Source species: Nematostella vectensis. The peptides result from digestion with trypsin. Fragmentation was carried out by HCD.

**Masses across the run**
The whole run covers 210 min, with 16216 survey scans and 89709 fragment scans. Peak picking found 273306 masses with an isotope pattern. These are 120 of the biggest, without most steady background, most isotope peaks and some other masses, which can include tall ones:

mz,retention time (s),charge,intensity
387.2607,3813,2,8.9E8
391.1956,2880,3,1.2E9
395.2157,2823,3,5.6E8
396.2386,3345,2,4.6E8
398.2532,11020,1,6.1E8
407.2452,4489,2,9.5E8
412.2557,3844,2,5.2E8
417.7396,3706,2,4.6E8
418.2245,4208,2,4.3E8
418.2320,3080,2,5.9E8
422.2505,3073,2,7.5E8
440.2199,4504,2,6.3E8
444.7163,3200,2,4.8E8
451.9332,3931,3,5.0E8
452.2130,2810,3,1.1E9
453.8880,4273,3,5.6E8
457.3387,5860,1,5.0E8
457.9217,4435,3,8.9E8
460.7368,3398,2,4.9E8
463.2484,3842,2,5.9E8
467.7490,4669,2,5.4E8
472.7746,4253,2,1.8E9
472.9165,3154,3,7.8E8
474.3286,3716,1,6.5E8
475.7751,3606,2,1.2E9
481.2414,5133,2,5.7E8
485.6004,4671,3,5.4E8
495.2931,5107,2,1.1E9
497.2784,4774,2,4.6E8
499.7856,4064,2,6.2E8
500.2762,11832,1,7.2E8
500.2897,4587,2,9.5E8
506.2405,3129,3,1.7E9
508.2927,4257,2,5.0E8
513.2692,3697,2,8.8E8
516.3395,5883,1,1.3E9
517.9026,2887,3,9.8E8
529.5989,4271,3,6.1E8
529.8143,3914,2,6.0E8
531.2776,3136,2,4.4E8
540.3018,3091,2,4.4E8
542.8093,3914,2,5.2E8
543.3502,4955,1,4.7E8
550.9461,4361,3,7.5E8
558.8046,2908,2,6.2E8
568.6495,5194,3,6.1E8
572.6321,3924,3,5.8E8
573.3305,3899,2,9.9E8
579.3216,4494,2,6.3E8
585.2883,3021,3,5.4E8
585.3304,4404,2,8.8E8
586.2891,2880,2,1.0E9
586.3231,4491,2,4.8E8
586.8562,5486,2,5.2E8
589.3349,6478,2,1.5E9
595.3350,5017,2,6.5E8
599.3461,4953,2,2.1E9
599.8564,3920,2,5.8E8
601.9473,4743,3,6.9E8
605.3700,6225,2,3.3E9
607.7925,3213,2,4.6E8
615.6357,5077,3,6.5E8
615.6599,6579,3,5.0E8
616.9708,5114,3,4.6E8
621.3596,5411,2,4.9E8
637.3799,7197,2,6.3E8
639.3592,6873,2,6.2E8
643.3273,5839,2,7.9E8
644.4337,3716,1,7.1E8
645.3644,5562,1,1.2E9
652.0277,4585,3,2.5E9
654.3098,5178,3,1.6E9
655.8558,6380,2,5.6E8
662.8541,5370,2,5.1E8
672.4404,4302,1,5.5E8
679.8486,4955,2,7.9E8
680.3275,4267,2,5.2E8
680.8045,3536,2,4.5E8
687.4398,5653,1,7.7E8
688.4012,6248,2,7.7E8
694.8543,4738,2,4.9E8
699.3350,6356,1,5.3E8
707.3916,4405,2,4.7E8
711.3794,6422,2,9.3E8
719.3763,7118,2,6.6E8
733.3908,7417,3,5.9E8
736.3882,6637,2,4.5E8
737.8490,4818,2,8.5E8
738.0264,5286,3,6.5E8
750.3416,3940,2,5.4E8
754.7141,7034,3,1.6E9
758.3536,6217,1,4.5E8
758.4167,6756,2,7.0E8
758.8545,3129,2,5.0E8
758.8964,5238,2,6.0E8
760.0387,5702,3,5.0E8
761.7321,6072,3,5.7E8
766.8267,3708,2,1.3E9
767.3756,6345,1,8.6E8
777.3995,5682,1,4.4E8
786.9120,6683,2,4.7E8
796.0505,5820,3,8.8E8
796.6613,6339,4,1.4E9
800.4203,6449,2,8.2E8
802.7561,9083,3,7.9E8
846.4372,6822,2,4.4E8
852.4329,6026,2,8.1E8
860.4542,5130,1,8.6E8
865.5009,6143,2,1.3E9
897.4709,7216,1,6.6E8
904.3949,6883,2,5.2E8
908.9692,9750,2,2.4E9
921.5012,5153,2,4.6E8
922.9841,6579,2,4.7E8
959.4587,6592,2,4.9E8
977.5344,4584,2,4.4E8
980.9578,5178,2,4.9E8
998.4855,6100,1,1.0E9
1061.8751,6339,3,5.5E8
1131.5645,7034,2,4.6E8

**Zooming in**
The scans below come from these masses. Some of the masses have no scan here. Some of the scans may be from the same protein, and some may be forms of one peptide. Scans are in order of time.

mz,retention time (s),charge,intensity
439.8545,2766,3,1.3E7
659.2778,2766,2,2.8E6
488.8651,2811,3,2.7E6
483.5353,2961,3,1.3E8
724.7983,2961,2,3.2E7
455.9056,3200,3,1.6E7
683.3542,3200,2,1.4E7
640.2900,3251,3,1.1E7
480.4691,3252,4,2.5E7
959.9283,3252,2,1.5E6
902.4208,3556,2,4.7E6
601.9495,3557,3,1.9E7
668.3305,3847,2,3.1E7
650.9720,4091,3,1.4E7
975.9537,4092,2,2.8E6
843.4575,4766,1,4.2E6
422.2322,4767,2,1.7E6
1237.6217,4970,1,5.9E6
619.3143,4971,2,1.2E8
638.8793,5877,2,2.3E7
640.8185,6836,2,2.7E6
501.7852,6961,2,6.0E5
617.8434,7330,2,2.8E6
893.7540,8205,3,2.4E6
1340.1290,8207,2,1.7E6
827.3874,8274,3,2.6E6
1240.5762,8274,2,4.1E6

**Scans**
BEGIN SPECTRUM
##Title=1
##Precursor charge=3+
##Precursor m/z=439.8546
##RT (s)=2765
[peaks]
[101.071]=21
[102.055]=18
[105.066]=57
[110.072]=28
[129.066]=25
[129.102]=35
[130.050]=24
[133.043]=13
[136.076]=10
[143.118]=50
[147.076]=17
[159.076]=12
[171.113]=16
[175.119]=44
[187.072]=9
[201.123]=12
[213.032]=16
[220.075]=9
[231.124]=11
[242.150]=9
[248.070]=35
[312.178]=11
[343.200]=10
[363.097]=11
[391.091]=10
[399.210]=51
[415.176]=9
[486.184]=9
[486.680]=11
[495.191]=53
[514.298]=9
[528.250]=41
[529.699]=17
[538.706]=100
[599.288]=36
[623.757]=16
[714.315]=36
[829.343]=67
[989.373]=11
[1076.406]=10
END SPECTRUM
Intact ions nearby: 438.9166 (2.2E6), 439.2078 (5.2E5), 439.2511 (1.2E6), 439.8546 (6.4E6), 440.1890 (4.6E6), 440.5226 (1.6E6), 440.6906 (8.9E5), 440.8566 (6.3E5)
Explained peaks: 175.12 y1; 312.18 y2; 399.21 y3; 528.25 y4; 599.29 y5; 714.32 y6; 829.34 y7; 415.18 y7²⁺; 989.37 y8; 495.19 y8²⁺; 1076.41 y9; 538.71 y9²⁺; 623.76 y11²⁺; 129.07 b2; 242.15 b3; 486.18 y8-H2O²⁺; 486.68 y8-NH3²⁺; 529.70 y9-H2O²⁺; 101.07 a2; 143.12 internal GL-CO; 159.08 internal DA-CO; 171.11 internal GL; 187.07 internal DA; 201.12 internal LS; 220.08 internal SC[Carbamidomethyl]-CO; 248.07 internal SC[Carbamidomethyl]; 363.10 internal SC[Carbamidomethyl]D; 391.09 internal C[Carbamidomethyl]DD; 102.06 E immonium; 110.07 H immonium; 133.04 C(cam) immonium
Candidate peptides:
1) AGLSC[Carbamidomethyl]DDAESHR - 0.99
From: Thioredoxin domain-containing protein (NEMVEDRAFT_v1g234225, A7RMT9)

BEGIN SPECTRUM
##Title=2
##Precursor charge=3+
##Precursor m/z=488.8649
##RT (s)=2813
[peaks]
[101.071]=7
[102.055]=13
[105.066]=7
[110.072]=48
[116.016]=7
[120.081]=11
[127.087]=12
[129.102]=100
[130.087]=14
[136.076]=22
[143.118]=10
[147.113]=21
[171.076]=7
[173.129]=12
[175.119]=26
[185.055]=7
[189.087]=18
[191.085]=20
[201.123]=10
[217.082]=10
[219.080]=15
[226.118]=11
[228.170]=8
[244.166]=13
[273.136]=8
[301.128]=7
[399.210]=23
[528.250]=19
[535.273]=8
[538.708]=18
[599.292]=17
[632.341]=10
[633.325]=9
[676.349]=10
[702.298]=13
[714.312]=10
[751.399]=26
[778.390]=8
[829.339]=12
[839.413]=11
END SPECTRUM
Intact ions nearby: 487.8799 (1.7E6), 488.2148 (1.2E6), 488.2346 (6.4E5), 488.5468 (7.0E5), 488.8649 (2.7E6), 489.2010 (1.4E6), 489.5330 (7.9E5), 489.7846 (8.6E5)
Compared with scan 1, this peptide measures about 147.03 Da heavier. Recurring here: scan 1's y1, y3, y4, y5, y6, y7 and y9²⁺.
Explained peaks: 175.12 y1; 399.21 y3; 528.25 y4; 599.29 y5; 714.31 y6; 829.34 y7; 538.71 y9²⁺; 219.08 b2; 191.09 a2; 102.06 E immonium; 110.07 H immonium
Candidate peptides:
1) M[Oxidation]AGLSC[Carbamidomethyl]DDAESHR - 0.99
From: Thioredoxin domain-containing protein (NEMVEDRAFT_v1g234225, A7RMT9)

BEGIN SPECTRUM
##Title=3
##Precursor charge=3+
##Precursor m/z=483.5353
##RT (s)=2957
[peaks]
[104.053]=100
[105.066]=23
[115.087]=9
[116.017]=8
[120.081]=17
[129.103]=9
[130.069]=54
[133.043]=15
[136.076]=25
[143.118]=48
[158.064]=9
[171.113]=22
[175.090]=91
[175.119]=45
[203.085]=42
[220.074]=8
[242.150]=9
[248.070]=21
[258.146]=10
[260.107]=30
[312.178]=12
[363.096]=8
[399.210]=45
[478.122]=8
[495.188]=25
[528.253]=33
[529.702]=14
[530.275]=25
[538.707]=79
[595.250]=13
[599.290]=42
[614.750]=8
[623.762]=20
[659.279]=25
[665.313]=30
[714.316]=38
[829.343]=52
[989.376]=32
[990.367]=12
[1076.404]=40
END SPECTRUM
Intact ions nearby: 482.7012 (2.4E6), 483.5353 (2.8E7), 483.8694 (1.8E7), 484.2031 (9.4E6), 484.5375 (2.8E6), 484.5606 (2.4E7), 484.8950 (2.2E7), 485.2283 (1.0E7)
Against scan 2, the neutral mass is about 15.99 Da lighter. Recurring here: scan 2's y1, y3, y4, y5, y6, y7 and y9²⁺. Shifted by that mass: that scan's b2 to 203.09.
Explained peaks: 175.12 y1; 312.18 y2; 399.21 y3; 528.25 y4; 599.29 y5; 714.32 y6; 829.34 y7; 989.38 y8; 495.19 y8²⁺; 1076.40 y9; 538.71 y9²⁺; 595.25 y10²⁺; 623.76 y11²⁺; 659.28 y12²⁺; 203.09 b2; 260.11 b3; 529.70 y9-H2O²⁺; 614.75 y11-H2O²⁺; 175.09 a2; 143.12 internal GL-CO; 171.11 internal GL; 220.07 internal SC[Carbamidomethyl]-CO; 242.15 internal AGL; 248.07 internal SC[Carbamidomethyl]; 258.15 internal GLS; 363.10 internal SC[Carbamidomethyl]D; 478.12 internal SC[Carbamidomethyl]DD; 104.05 M immonium; 133.04 C(cam) immonium
Candidate peptides:
1) MAGLSC[Carbamidomethyl]DDAESHR - 0.99
From: Thioredoxin domain-containing protein (NEMVEDRAFT_v1g234225, A7RMT9)

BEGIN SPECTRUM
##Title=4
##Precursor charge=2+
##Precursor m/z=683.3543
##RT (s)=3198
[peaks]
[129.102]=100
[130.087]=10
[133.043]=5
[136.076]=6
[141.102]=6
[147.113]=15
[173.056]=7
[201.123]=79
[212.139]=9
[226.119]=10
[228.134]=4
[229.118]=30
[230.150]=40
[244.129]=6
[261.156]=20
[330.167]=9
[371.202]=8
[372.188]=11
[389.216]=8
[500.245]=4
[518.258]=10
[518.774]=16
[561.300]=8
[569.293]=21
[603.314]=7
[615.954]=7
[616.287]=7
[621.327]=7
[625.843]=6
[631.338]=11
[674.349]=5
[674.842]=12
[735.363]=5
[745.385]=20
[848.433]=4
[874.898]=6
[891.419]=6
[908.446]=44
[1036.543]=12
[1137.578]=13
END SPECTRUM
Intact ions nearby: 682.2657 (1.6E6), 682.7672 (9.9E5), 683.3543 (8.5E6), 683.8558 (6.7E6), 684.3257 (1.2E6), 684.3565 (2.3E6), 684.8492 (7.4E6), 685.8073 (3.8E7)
Explained peaks: 147.11 y1; 261.16 y2; 389.22 y3; 518.26 y4; 631.34 y5; 745.39 y6; 908.45 y7; 1036.54 y8; 518.77 y8²⁺; 1137.58 y9; 569.29 y9²⁺; 625.84 y10²⁺; 229.12 b2; 330.17 b3; 621.33 b5; 735.36 b6; 129.10 y1-H2O; 130.09 y1-NH3; 244.13 y2-NH3; 371.20 y3-H2O; 372.19 y3-NH3; 500.25 y4-H2O; 891.42 y7-NH3; 603.31 b5-H2O; 201.12 a2; 674.35 p-H2O²⁺; 674.84 p-NH3²⁺; 212.14 internal TK-H2O; 228.13 internal NL; 230.15 internal TK; 136.08 Y immonium
Candidate peptides:
1) DITKYNLEQNK - 0.99
From: Thioredoxin domain-containing protein (NEMVEDRAFT_v1g234225, A7RMT9)

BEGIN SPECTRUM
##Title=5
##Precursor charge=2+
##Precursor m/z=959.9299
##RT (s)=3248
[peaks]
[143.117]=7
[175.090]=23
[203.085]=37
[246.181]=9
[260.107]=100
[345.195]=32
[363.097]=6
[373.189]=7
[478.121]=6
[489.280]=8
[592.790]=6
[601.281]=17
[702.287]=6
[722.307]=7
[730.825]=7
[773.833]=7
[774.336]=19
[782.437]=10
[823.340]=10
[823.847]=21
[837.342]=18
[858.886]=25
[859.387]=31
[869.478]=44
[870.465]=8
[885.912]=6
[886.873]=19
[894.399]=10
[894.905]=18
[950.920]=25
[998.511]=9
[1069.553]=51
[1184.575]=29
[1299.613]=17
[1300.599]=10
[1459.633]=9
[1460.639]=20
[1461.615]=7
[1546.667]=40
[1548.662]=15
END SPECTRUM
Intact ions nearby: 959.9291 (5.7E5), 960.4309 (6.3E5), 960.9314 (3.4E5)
Relative to scan 3, the neutral mass is about 470.26 Da heavier. The peaks in common include that scan's b2 and b3. Moved by the same mass: scan 3's y2 to 782.44 (y6 here), y3 to 869.48 (y7 here), y4 to 998.51 (y8 here), y5 to 1069.55 (y9 here), y6 to 1184.58 (y10 here).
Explained peaks: 246.18 y2; 489.28 y4; 782.44 y6; 869.48 y7; 998.51 y8; 1069.55 y9; 1184.58 y10; 592.79 y10²⁺; 1299.61 y11; 1459.63 y12; 1546.67 y13; 773.83 y13²⁺; 858.89 y15²⁺; 894.40 y16²⁺; 203.09 b2; 260.11 b3; 373.19 b4; 837.34 b15²⁺; 886.87 b16²⁺; 175.09 a2; 345.20 a4; 950.92 p-H2O²⁺; 363.10 internal SC[Carbamidomethyl]D; 478.12 internal SC[Carbamidomethyl]DD; 859.39 y15²⁺+i; 894.91 y16²⁺+i
Candidate peptides:
1) MAGLSC[Carbamidomethyl]DDAESHRGWVK - 0.99
From: Thioredoxin domain-containing protein (NEMVEDRAFT_v1g234225, A7RMT9)

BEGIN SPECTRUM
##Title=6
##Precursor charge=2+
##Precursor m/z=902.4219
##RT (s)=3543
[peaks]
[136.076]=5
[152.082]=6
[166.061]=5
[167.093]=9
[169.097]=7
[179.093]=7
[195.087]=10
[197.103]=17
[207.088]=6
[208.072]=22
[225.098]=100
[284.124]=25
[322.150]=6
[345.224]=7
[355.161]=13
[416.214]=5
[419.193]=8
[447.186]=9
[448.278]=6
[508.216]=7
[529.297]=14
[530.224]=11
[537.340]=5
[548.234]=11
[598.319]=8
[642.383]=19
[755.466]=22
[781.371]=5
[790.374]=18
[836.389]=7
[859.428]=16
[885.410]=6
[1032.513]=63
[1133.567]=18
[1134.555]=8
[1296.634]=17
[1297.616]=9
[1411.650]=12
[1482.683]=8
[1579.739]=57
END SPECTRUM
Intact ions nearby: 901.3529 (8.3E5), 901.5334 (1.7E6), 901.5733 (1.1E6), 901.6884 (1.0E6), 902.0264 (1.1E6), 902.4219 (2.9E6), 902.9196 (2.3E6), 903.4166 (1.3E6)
Explained peaks: 345.22 y3; 836.39 y7; 1032.51 y9; 1133.57 y10; 1296.63 y11; 1411.65 y12; 1482.68 y13; 1579.74 y14; 790.37 y14²⁺; 225.10 b2; 322.15 b3; 508.22 b5; 781.37 y14-H2O²⁺; 207.09 b2-H2O; 197.10 a2; 169.10 internal PA; 284.12 internal PAD; 447.19 internal PADY; 548.23 internal PADYT; 136.08 Y immonium
Candidate peptides:
1) SHPADYTPVC[Carbamidomethyl]TTELGR - 0.99
From: Thioredoxin domain-containing protein (NEMVEDRAFT_v1g234225, A7RMT9)

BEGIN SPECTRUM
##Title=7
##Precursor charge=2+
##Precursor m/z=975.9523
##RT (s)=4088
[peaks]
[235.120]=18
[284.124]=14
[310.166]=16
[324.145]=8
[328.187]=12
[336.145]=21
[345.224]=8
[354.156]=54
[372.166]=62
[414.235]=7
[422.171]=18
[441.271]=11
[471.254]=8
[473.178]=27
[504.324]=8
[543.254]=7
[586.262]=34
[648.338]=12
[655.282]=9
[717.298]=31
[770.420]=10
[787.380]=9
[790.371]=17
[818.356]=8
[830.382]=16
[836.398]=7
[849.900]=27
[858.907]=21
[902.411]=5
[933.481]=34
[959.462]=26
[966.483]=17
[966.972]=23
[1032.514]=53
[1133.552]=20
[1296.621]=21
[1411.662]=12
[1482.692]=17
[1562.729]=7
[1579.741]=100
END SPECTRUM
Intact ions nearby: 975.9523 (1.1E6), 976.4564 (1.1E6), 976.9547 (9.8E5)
Relative to scan 6, this peptide measures about 147.06 Da heavier. The peaks in common include that scan's y7, y9, y10, y11, y12, y13, y14 and y14²⁺. Moved by the same mass: scan 6's b2 to 372.17 (b3 here), b5 to 655.28 (b6 here).
Explained peaks: 345.22 y3; 836.40 y7; 1032.51 y9; 1133.55 y10; 1296.62 y11; 1411.66 y12; 1482.69 y13; 1579.74 y14; 790.37 y14²⁺; 858.91 y15²⁺; 902.41 y16²⁺; 372.17 b3; 655.28 b6; 818.36 b7; 1562.73 y14-NH3; 849.90 y15-H2O²⁺; 354.16 b3-H2O; 235.12 internal HP; 284.12 internal PAD
Candidate peptides:
1) FSHPADYTPVC[Carbamidomethyl]TTELGR - 0.99
From: Thioredoxin domain-containing protein (NEMVEDRAFT_v1g234225, A7RMT9)

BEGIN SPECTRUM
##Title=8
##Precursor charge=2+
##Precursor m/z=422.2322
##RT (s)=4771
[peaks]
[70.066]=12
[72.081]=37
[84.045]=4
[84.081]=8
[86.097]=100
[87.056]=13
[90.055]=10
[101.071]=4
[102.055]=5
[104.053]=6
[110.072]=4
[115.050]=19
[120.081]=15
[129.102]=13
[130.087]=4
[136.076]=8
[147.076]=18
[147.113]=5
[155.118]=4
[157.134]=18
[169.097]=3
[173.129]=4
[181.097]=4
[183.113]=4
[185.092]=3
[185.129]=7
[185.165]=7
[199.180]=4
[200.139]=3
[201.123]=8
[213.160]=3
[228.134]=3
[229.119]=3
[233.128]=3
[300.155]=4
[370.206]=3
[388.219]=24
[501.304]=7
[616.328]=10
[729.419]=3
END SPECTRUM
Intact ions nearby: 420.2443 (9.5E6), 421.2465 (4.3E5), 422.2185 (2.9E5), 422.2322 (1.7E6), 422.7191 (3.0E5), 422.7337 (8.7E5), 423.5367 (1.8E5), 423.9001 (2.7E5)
Explained peaks: 147.11 y1; 388.22 y4; 501.30 y5; 616.33 y6; 729.42 y7; 115.05 b1; 228.13 b2; 129.10 y1-H2O; 130.09 y1-NH3; 370.21 y4-H2O; 300.16 y6-NH3²⁺; 87.06 a1; 200.14 a2; 185.09 internal PS; 201.12 internal LD-CO; 229.12 internal LD; 70.07 P immonium; 84.08 K-NH3 immonium; 86.10 L/I immonium
Candidate peptides:
1) [Carbamyl]-ALDLPSGK - 0.90
From: Thioredoxin domain-containing protein (NEMVEDRAFT_v1g234225, A7RMT9)

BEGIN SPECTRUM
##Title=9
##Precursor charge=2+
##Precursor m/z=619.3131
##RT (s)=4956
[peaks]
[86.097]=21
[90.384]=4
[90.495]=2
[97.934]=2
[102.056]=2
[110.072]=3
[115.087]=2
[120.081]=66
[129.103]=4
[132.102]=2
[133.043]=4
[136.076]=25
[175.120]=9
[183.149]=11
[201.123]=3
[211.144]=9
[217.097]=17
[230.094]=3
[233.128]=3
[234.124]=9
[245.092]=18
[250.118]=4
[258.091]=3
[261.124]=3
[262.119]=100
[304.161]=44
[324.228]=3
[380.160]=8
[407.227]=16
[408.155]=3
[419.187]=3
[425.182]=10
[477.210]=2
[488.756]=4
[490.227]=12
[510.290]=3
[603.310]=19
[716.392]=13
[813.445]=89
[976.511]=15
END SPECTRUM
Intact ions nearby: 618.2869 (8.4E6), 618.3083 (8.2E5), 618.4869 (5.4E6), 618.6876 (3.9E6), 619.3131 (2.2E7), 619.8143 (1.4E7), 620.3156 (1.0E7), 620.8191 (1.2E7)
Explained peaks: 175.12 y1; 304.16 y2; 419.19 y3; 490.23 y4; 603.31 y5; 716.39 y6; 813.45 y7; 407.23 y7²⁺; 976.51 y8; 488.76 y8²⁺; 262.12 b2; 425.18 b3; 245.09 b2-NH3; 408.16 b3-NH3; 234.12 a2; 183.15 internal PI-CO; 211.14 internal PI; 233.13 internal YP-CO; 261.12 internal YP; 324.23 internal PII; 510.29 internal PIIAD; 86.10 L/I immonium; 102.06 E immonium; 120.08 F immonium; 136.08 Y immonium
Candidate peptides:
1) FNYPIIADER - 0.99
From: Thioredoxin domain-containing protein (NEMVEDRAFT_v1g234225, A7RMT9)

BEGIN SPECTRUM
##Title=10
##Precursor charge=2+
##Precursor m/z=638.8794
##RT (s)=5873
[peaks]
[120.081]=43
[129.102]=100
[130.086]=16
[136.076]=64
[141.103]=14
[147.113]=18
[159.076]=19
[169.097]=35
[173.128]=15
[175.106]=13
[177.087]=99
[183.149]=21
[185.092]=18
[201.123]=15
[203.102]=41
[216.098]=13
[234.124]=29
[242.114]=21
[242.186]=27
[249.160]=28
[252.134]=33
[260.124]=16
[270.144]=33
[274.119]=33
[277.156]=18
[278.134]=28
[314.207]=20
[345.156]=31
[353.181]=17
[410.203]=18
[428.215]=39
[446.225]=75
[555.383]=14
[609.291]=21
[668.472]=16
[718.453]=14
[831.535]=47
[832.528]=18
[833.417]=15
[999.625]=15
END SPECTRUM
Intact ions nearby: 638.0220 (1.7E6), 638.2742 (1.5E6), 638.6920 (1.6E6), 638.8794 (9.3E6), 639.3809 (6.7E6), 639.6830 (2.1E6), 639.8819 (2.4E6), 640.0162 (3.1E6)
Explained peaks: 177.09 y2; 278.13 y3; 446.23 y5; 609.29 y6; 242.19 b2; 555.38 b5; 668.47 b6; 831.54 b7; 999.63 b9; 159.08 y2-H2O; 260.12 y3-H2O; 428.22 y5-H2O; 141.10 internal PA-CO; 169.10 internal PA; 173.13 internal LS-CO; 175.11 internal TT-CO; 185.09 internal TT-H2O; 201.12 internal LS; 203.10 internal TT; 249.16 internal LY-CO; 252.13 internal PAT-H2O; 270.14 internal PAT; 277.16 internal LY; 314.21 internal LSI; 136.08 Y immonium
Candidate peptides:
1) LKLSILYPATTG - 0.99
From: Thioredoxin domain-containing protein (NEMVEDRAFT_v1g234225, A7RMT9)

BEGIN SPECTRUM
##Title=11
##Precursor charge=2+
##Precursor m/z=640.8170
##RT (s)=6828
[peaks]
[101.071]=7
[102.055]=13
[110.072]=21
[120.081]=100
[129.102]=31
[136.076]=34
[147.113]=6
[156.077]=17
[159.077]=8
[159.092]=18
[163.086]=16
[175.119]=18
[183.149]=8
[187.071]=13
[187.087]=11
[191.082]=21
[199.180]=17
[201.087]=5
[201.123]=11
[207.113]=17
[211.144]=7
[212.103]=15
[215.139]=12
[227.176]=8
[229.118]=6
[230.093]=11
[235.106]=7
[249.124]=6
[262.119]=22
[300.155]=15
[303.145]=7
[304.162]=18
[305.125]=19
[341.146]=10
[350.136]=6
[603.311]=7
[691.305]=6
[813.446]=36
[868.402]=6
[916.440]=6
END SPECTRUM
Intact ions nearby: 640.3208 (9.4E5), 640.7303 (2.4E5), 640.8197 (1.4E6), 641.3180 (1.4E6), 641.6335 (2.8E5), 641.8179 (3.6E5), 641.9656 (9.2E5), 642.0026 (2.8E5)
Compared with scan 9, this peptide measures about 43.01 Da heavier. Shared peaks include that scan's y1, y2, y5 and y7. Moved by the same mass: scan 9's b2 to 305.13.
Explained peaks: 175.12 y1; 304.16 y2; 603.31 y5; 813.45 y7; 191.08 b1; 305.13 b2; 163.09 a1; 159.08 internal AD-CO; 183.15 internal PI-CO; 187.07 internal AD; 199.18 internal II-CO; 211.14 internal PI; 227.18 internal II; 300.16 internal IAD; 102.06 E immonium; 120.08 F immonium; 136.08 Y immonium
Candidate peptides:
1) [Carbamyl]-FNYPIIADER - 0.85
2) none of these - 0.15
From: Thioredoxin domain-containing protein (NEMVEDRAFT_v1g234225, A7RMT9)

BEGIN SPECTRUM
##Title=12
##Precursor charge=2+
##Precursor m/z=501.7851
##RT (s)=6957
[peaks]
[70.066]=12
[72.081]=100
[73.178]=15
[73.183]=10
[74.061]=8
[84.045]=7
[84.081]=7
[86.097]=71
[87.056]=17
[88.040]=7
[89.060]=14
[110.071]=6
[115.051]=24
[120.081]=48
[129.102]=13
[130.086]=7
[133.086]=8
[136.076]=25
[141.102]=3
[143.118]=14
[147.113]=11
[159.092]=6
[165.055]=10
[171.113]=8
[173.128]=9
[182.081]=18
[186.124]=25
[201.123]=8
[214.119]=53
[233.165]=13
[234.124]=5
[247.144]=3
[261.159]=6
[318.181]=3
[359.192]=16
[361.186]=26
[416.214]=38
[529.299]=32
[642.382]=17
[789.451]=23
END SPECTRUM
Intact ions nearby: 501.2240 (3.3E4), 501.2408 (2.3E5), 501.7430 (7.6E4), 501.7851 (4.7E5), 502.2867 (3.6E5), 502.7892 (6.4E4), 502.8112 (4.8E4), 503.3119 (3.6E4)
Explained peaks: 147.11 y1; 359.19 y3; 416.21 y4; 529.30 y5; 642.38 y6; 789.45 y7; 115.05 b1; 214.12 b2; 361.19 b3; 129.10 y1-H2O; 130.09 y1-NH3; 87.06 a1; 186.12 a2; 143.12 internal IG-CO; 171.11 internal IG; 233.17 internal FI-CO; 247.14 internal VF; 261.16 internal FI; 70.07 P immonium; 72.08 V immonium; 84.08 K-NH3 immonium; 86.10 L/I immonium; 88.04 D immonium; 120.08 F immonium
Candidate peptides:
1) [Carbamyl]-AVFIIGPDK - 0.85
2) none of these - 0.15
From: Thioredoxin domain-containing protein (NEMVEDRAFT_v1g234225, A7RMT9)

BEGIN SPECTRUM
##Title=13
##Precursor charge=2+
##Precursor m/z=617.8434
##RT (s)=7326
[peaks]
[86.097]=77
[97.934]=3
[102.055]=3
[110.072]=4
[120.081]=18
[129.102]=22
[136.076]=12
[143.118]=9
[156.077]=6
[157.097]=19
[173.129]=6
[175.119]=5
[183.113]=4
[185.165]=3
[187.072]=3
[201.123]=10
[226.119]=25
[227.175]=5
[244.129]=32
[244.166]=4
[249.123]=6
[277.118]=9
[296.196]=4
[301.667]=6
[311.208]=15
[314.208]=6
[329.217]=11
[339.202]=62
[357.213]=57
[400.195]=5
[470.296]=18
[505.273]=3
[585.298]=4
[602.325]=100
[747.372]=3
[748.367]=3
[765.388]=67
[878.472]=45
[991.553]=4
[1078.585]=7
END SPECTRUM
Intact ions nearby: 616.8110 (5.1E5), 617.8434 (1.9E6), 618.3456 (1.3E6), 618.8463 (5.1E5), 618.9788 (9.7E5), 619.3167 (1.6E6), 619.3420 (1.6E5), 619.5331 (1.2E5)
Explained peaks: 175.12 y1; 505.27 y5; 602.33 y6; 301.67 y6²⁺; 765.39 y7; 878.47 y8; 991.55 y9; 1078.59 y10; 157.10 b1; 244.13 b2; 357.21 b3; 470.30 b4; 585.30 y6-NH3; 747.37 y7-H2O; 748.37 y7-NH3; 226.12 b2-H2O; 339.20 b3-H2O; 129.10 a1; 329.22 a3; 173.13 internal SI-CO; 183.11 internal SI-H2O; 201.12 internal SI; 227.18 internal IL; 296.20 internal SIL-H2O; 314.21 internal SIL; 86.10 L/I immonium; 136.08 Y immonium
Candidate peptides:
1) [Carbamyl]-LSILYPATTGR - 0.90
From: Thioredoxin domain-containing protein (NEMVEDRAFT_v1g234225, A7RMT9)

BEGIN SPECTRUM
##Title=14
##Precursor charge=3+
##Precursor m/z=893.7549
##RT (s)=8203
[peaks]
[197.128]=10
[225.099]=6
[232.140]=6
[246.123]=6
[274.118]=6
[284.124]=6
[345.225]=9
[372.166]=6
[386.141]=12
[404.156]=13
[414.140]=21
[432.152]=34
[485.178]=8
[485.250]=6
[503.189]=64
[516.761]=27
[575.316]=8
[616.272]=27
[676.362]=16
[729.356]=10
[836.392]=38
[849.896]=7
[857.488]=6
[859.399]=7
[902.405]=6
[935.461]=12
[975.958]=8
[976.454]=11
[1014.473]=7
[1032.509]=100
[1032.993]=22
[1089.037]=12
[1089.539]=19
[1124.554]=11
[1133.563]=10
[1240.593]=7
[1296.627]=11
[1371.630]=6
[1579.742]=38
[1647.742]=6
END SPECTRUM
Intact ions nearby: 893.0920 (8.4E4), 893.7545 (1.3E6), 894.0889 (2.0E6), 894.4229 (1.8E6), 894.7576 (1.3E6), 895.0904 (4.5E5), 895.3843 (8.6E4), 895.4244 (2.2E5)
Compared with scan 7, the neutral mass is about 728.35 Da heavier. The peaks in common include that scan's y3, y7, y9, y10, y11 and y14.
Explained peaks: 232.14 y2; 345.23 y3; 575.32 y5; 676.36 y6; 836.39 y7; 935.46 y8; 1032.51 y9; 516.76 y9²⁺; 1133.56 y10; 1296.63 y11; 1579.74 y14; 975.96 y17²⁺; 1089.04 y19²⁺; 1124.55 y20²⁺; 432.15 b3; 503.19 b4; 616.27 b5; 729.36 b6; 1647.74 b14; 849.90 y15-H2O²⁺; 414.14 b3-H2O; 485.18 b4-H2O; 404.16 a3; 197.13 internal PV; 225.10 internal SH; 246.12 internal SW-CO; 274.12 internal SW; 284.12 internal PAD; 372.17 internal FSH; 485.25 internal LFSH; 976.45 y17²⁺+i; 1089.54 y19²⁺+i
Candidate peptides:
1) [Carbamyl]-DSWAILFSHPADYTPVC[Carbamidomethyl]TTELGR - 0.85
2) none of these - 0.15
From: Thioredoxin domain-containing protein (NEMVEDRAFT_v1g234225, A7RMT9)

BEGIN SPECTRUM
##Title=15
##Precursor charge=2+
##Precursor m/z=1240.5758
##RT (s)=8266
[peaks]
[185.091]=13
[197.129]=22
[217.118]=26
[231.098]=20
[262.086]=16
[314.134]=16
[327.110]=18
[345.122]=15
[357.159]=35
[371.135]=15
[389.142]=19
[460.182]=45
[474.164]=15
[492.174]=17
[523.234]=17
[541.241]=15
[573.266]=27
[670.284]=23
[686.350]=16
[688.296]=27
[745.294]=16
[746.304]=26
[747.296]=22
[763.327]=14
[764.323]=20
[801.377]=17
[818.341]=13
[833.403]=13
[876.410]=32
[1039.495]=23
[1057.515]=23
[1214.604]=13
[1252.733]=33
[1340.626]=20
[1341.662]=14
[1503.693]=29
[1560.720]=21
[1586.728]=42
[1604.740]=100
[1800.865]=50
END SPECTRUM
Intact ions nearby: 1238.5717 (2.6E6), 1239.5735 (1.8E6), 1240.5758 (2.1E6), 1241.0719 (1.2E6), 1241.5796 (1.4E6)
Explained peaks: 876.41 y8; 1560.72 y14; 389.14 b3; 460.18 b4; 573.27 b5; 686.35 b6; 1057.52 b9; 1340.63 b12; 1503.69 b13; 1604.74 b14; 1800.87 b16; 371.14 b3-H2O; 1039.50 b9-H2O; 1586.73 b14-H2O; 197.13 internal PV; 231.10 internal TE; 262.09 internal C[Carbamidomethyl]T; 357.16 internal PVC[Carbamidomethyl]; 492.17 internal C[Carbamidomethyl]TTE; 688.30 internal PVC[Carbamidomethyl]TTE
Candidate peptides:
1) DSWAILFSHPADYTPVC[Carbamidomethyl]TTELG - 0.99
From: Thioredoxin domain-containing protein (NEMVEDRAFT_v1g234225, A7RMT9)

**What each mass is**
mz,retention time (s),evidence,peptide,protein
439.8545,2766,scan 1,AGLSC[Carbamidomethyl]DDAESHR,Thioredoxin domain-containing protein (A7RMT9)
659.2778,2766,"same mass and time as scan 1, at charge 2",AGLSC[Carbamidomethyl]DDAESHR,Thioredoxin domain-containing protein (A7RMT9)
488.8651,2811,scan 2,M[Oxidation]AGLSC[Carbamidomethyl]DDAESHR,Thioredoxin domain-containing protein (A7RMT9)
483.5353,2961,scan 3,MAGLSC[Carbamidomethyl]DDAESHR,Thioredoxin domain-containing protein (A7RMT9)
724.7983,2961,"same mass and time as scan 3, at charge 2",MAGLSC[Carbamidomethyl]DDAESHR,Thioredoxin domain-containing protein (A7RMT9)
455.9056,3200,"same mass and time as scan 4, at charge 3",DITKYNLEQNK,Thioredoxin domain-containing protein (A7RMT9)
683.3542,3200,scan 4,DITKYNLEQNK,Thioredoxin domain-containing protein (A7RMT9)
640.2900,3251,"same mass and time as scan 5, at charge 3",MAGLSC[Carbamidomethyl]DDAESHRGWVK,Thioredoxin domain-containing protein (A7RMT9)
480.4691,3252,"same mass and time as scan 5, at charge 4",MAGLSC[Carbamidomethyl]DDAESHRGWVK,Thioredoxin domain-containing protein (A7RMT9)
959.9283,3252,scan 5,MAGLSC[Carbamidomethyl]DDAESHRGWVK,Thioredoxin domain-containing protein (A7RMT9)
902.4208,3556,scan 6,SHPADYTPVC[Carbamidomethyl]TTELGR,Thioredoxin domain-containing protein (A7RMT9)
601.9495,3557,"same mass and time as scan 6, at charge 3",SHPADYTPVC[Carbamidomethyl]TTELGR,Thioredoxin domain-containing protein (A7RMT9)
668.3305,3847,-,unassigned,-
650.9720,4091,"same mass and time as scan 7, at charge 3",FSHPADYTPVC[Carbamidomethyl]TTELGR,Thioredoxin domain-containing protein (A7RMT9)
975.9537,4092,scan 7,FSHPADYTPVC[Carbamidomethyl]TTELGR,Thioredoxin domain-containing protein (A7RMT9)
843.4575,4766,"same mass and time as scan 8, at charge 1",[Carbamyl]-ALDLPSGK,Thioredoxin domain-containing protein (A7RMT9)
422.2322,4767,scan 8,[Carbamyl]-ALDLPSGK,Thioredoxin domain-containing protein (A7RMT9)
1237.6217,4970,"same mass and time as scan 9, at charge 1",FNYPIIADER,Thioredoxin domain-containing protein (A7RMT9)
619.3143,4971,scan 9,FNYPIIADER,Thioredoxin domain-containing protein (A7RMT9)
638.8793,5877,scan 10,LKLSILYPATTG,Thioredoxin domain-containing protein (A7RMT9)
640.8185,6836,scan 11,[Carbamyl]-FNYPIIADER,Thioredoxin domain-containing protein (A7RMT9)
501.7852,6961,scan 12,[Carbamyl]-AVFIIGPDK,Thioredoxin domain-containing protein (A7RMT9)
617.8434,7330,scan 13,[Carbamyl]-LSILYPATTGR,Thioredoxin domain-containing protein (A7RMT9)
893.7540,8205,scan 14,[Carbamyl]-DSWAILFSHPADYTPVC[Carbamidomethyl]TTELGR,Thioredoxin domain-containing protein (A7RMT9)
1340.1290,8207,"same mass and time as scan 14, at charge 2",[Carbamyl]-DSWAILFSHPADYTPVC[Carbamidomethyl]TTELGR,Thioredoxin domain-containing protein (A7RMT9)
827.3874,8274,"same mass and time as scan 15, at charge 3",DSWAILFSHPADYTPVC[Carbamidomethyl]TTELG,Thioredoxin domain-containing protein (A7RMT9)
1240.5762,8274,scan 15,DSWAILFSHPADYTPVC[Carbamidomethyl]TTELG,Thioredoxin domain-containing protein (A7RMT9)

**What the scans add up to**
- Scans 1, 2, 3, 4, 5, 6, 7, 8, 9, 10, 11, 12, 13, 14 and 15: 13 peptides of Thioredoxin domain-containing protein (NEMVEDRAFT_v1g234225, A7RMT9). These scans cover residues 28-50, 65-92, 97-106, 132-140, 142-154 and 207-214 of its 224 residues.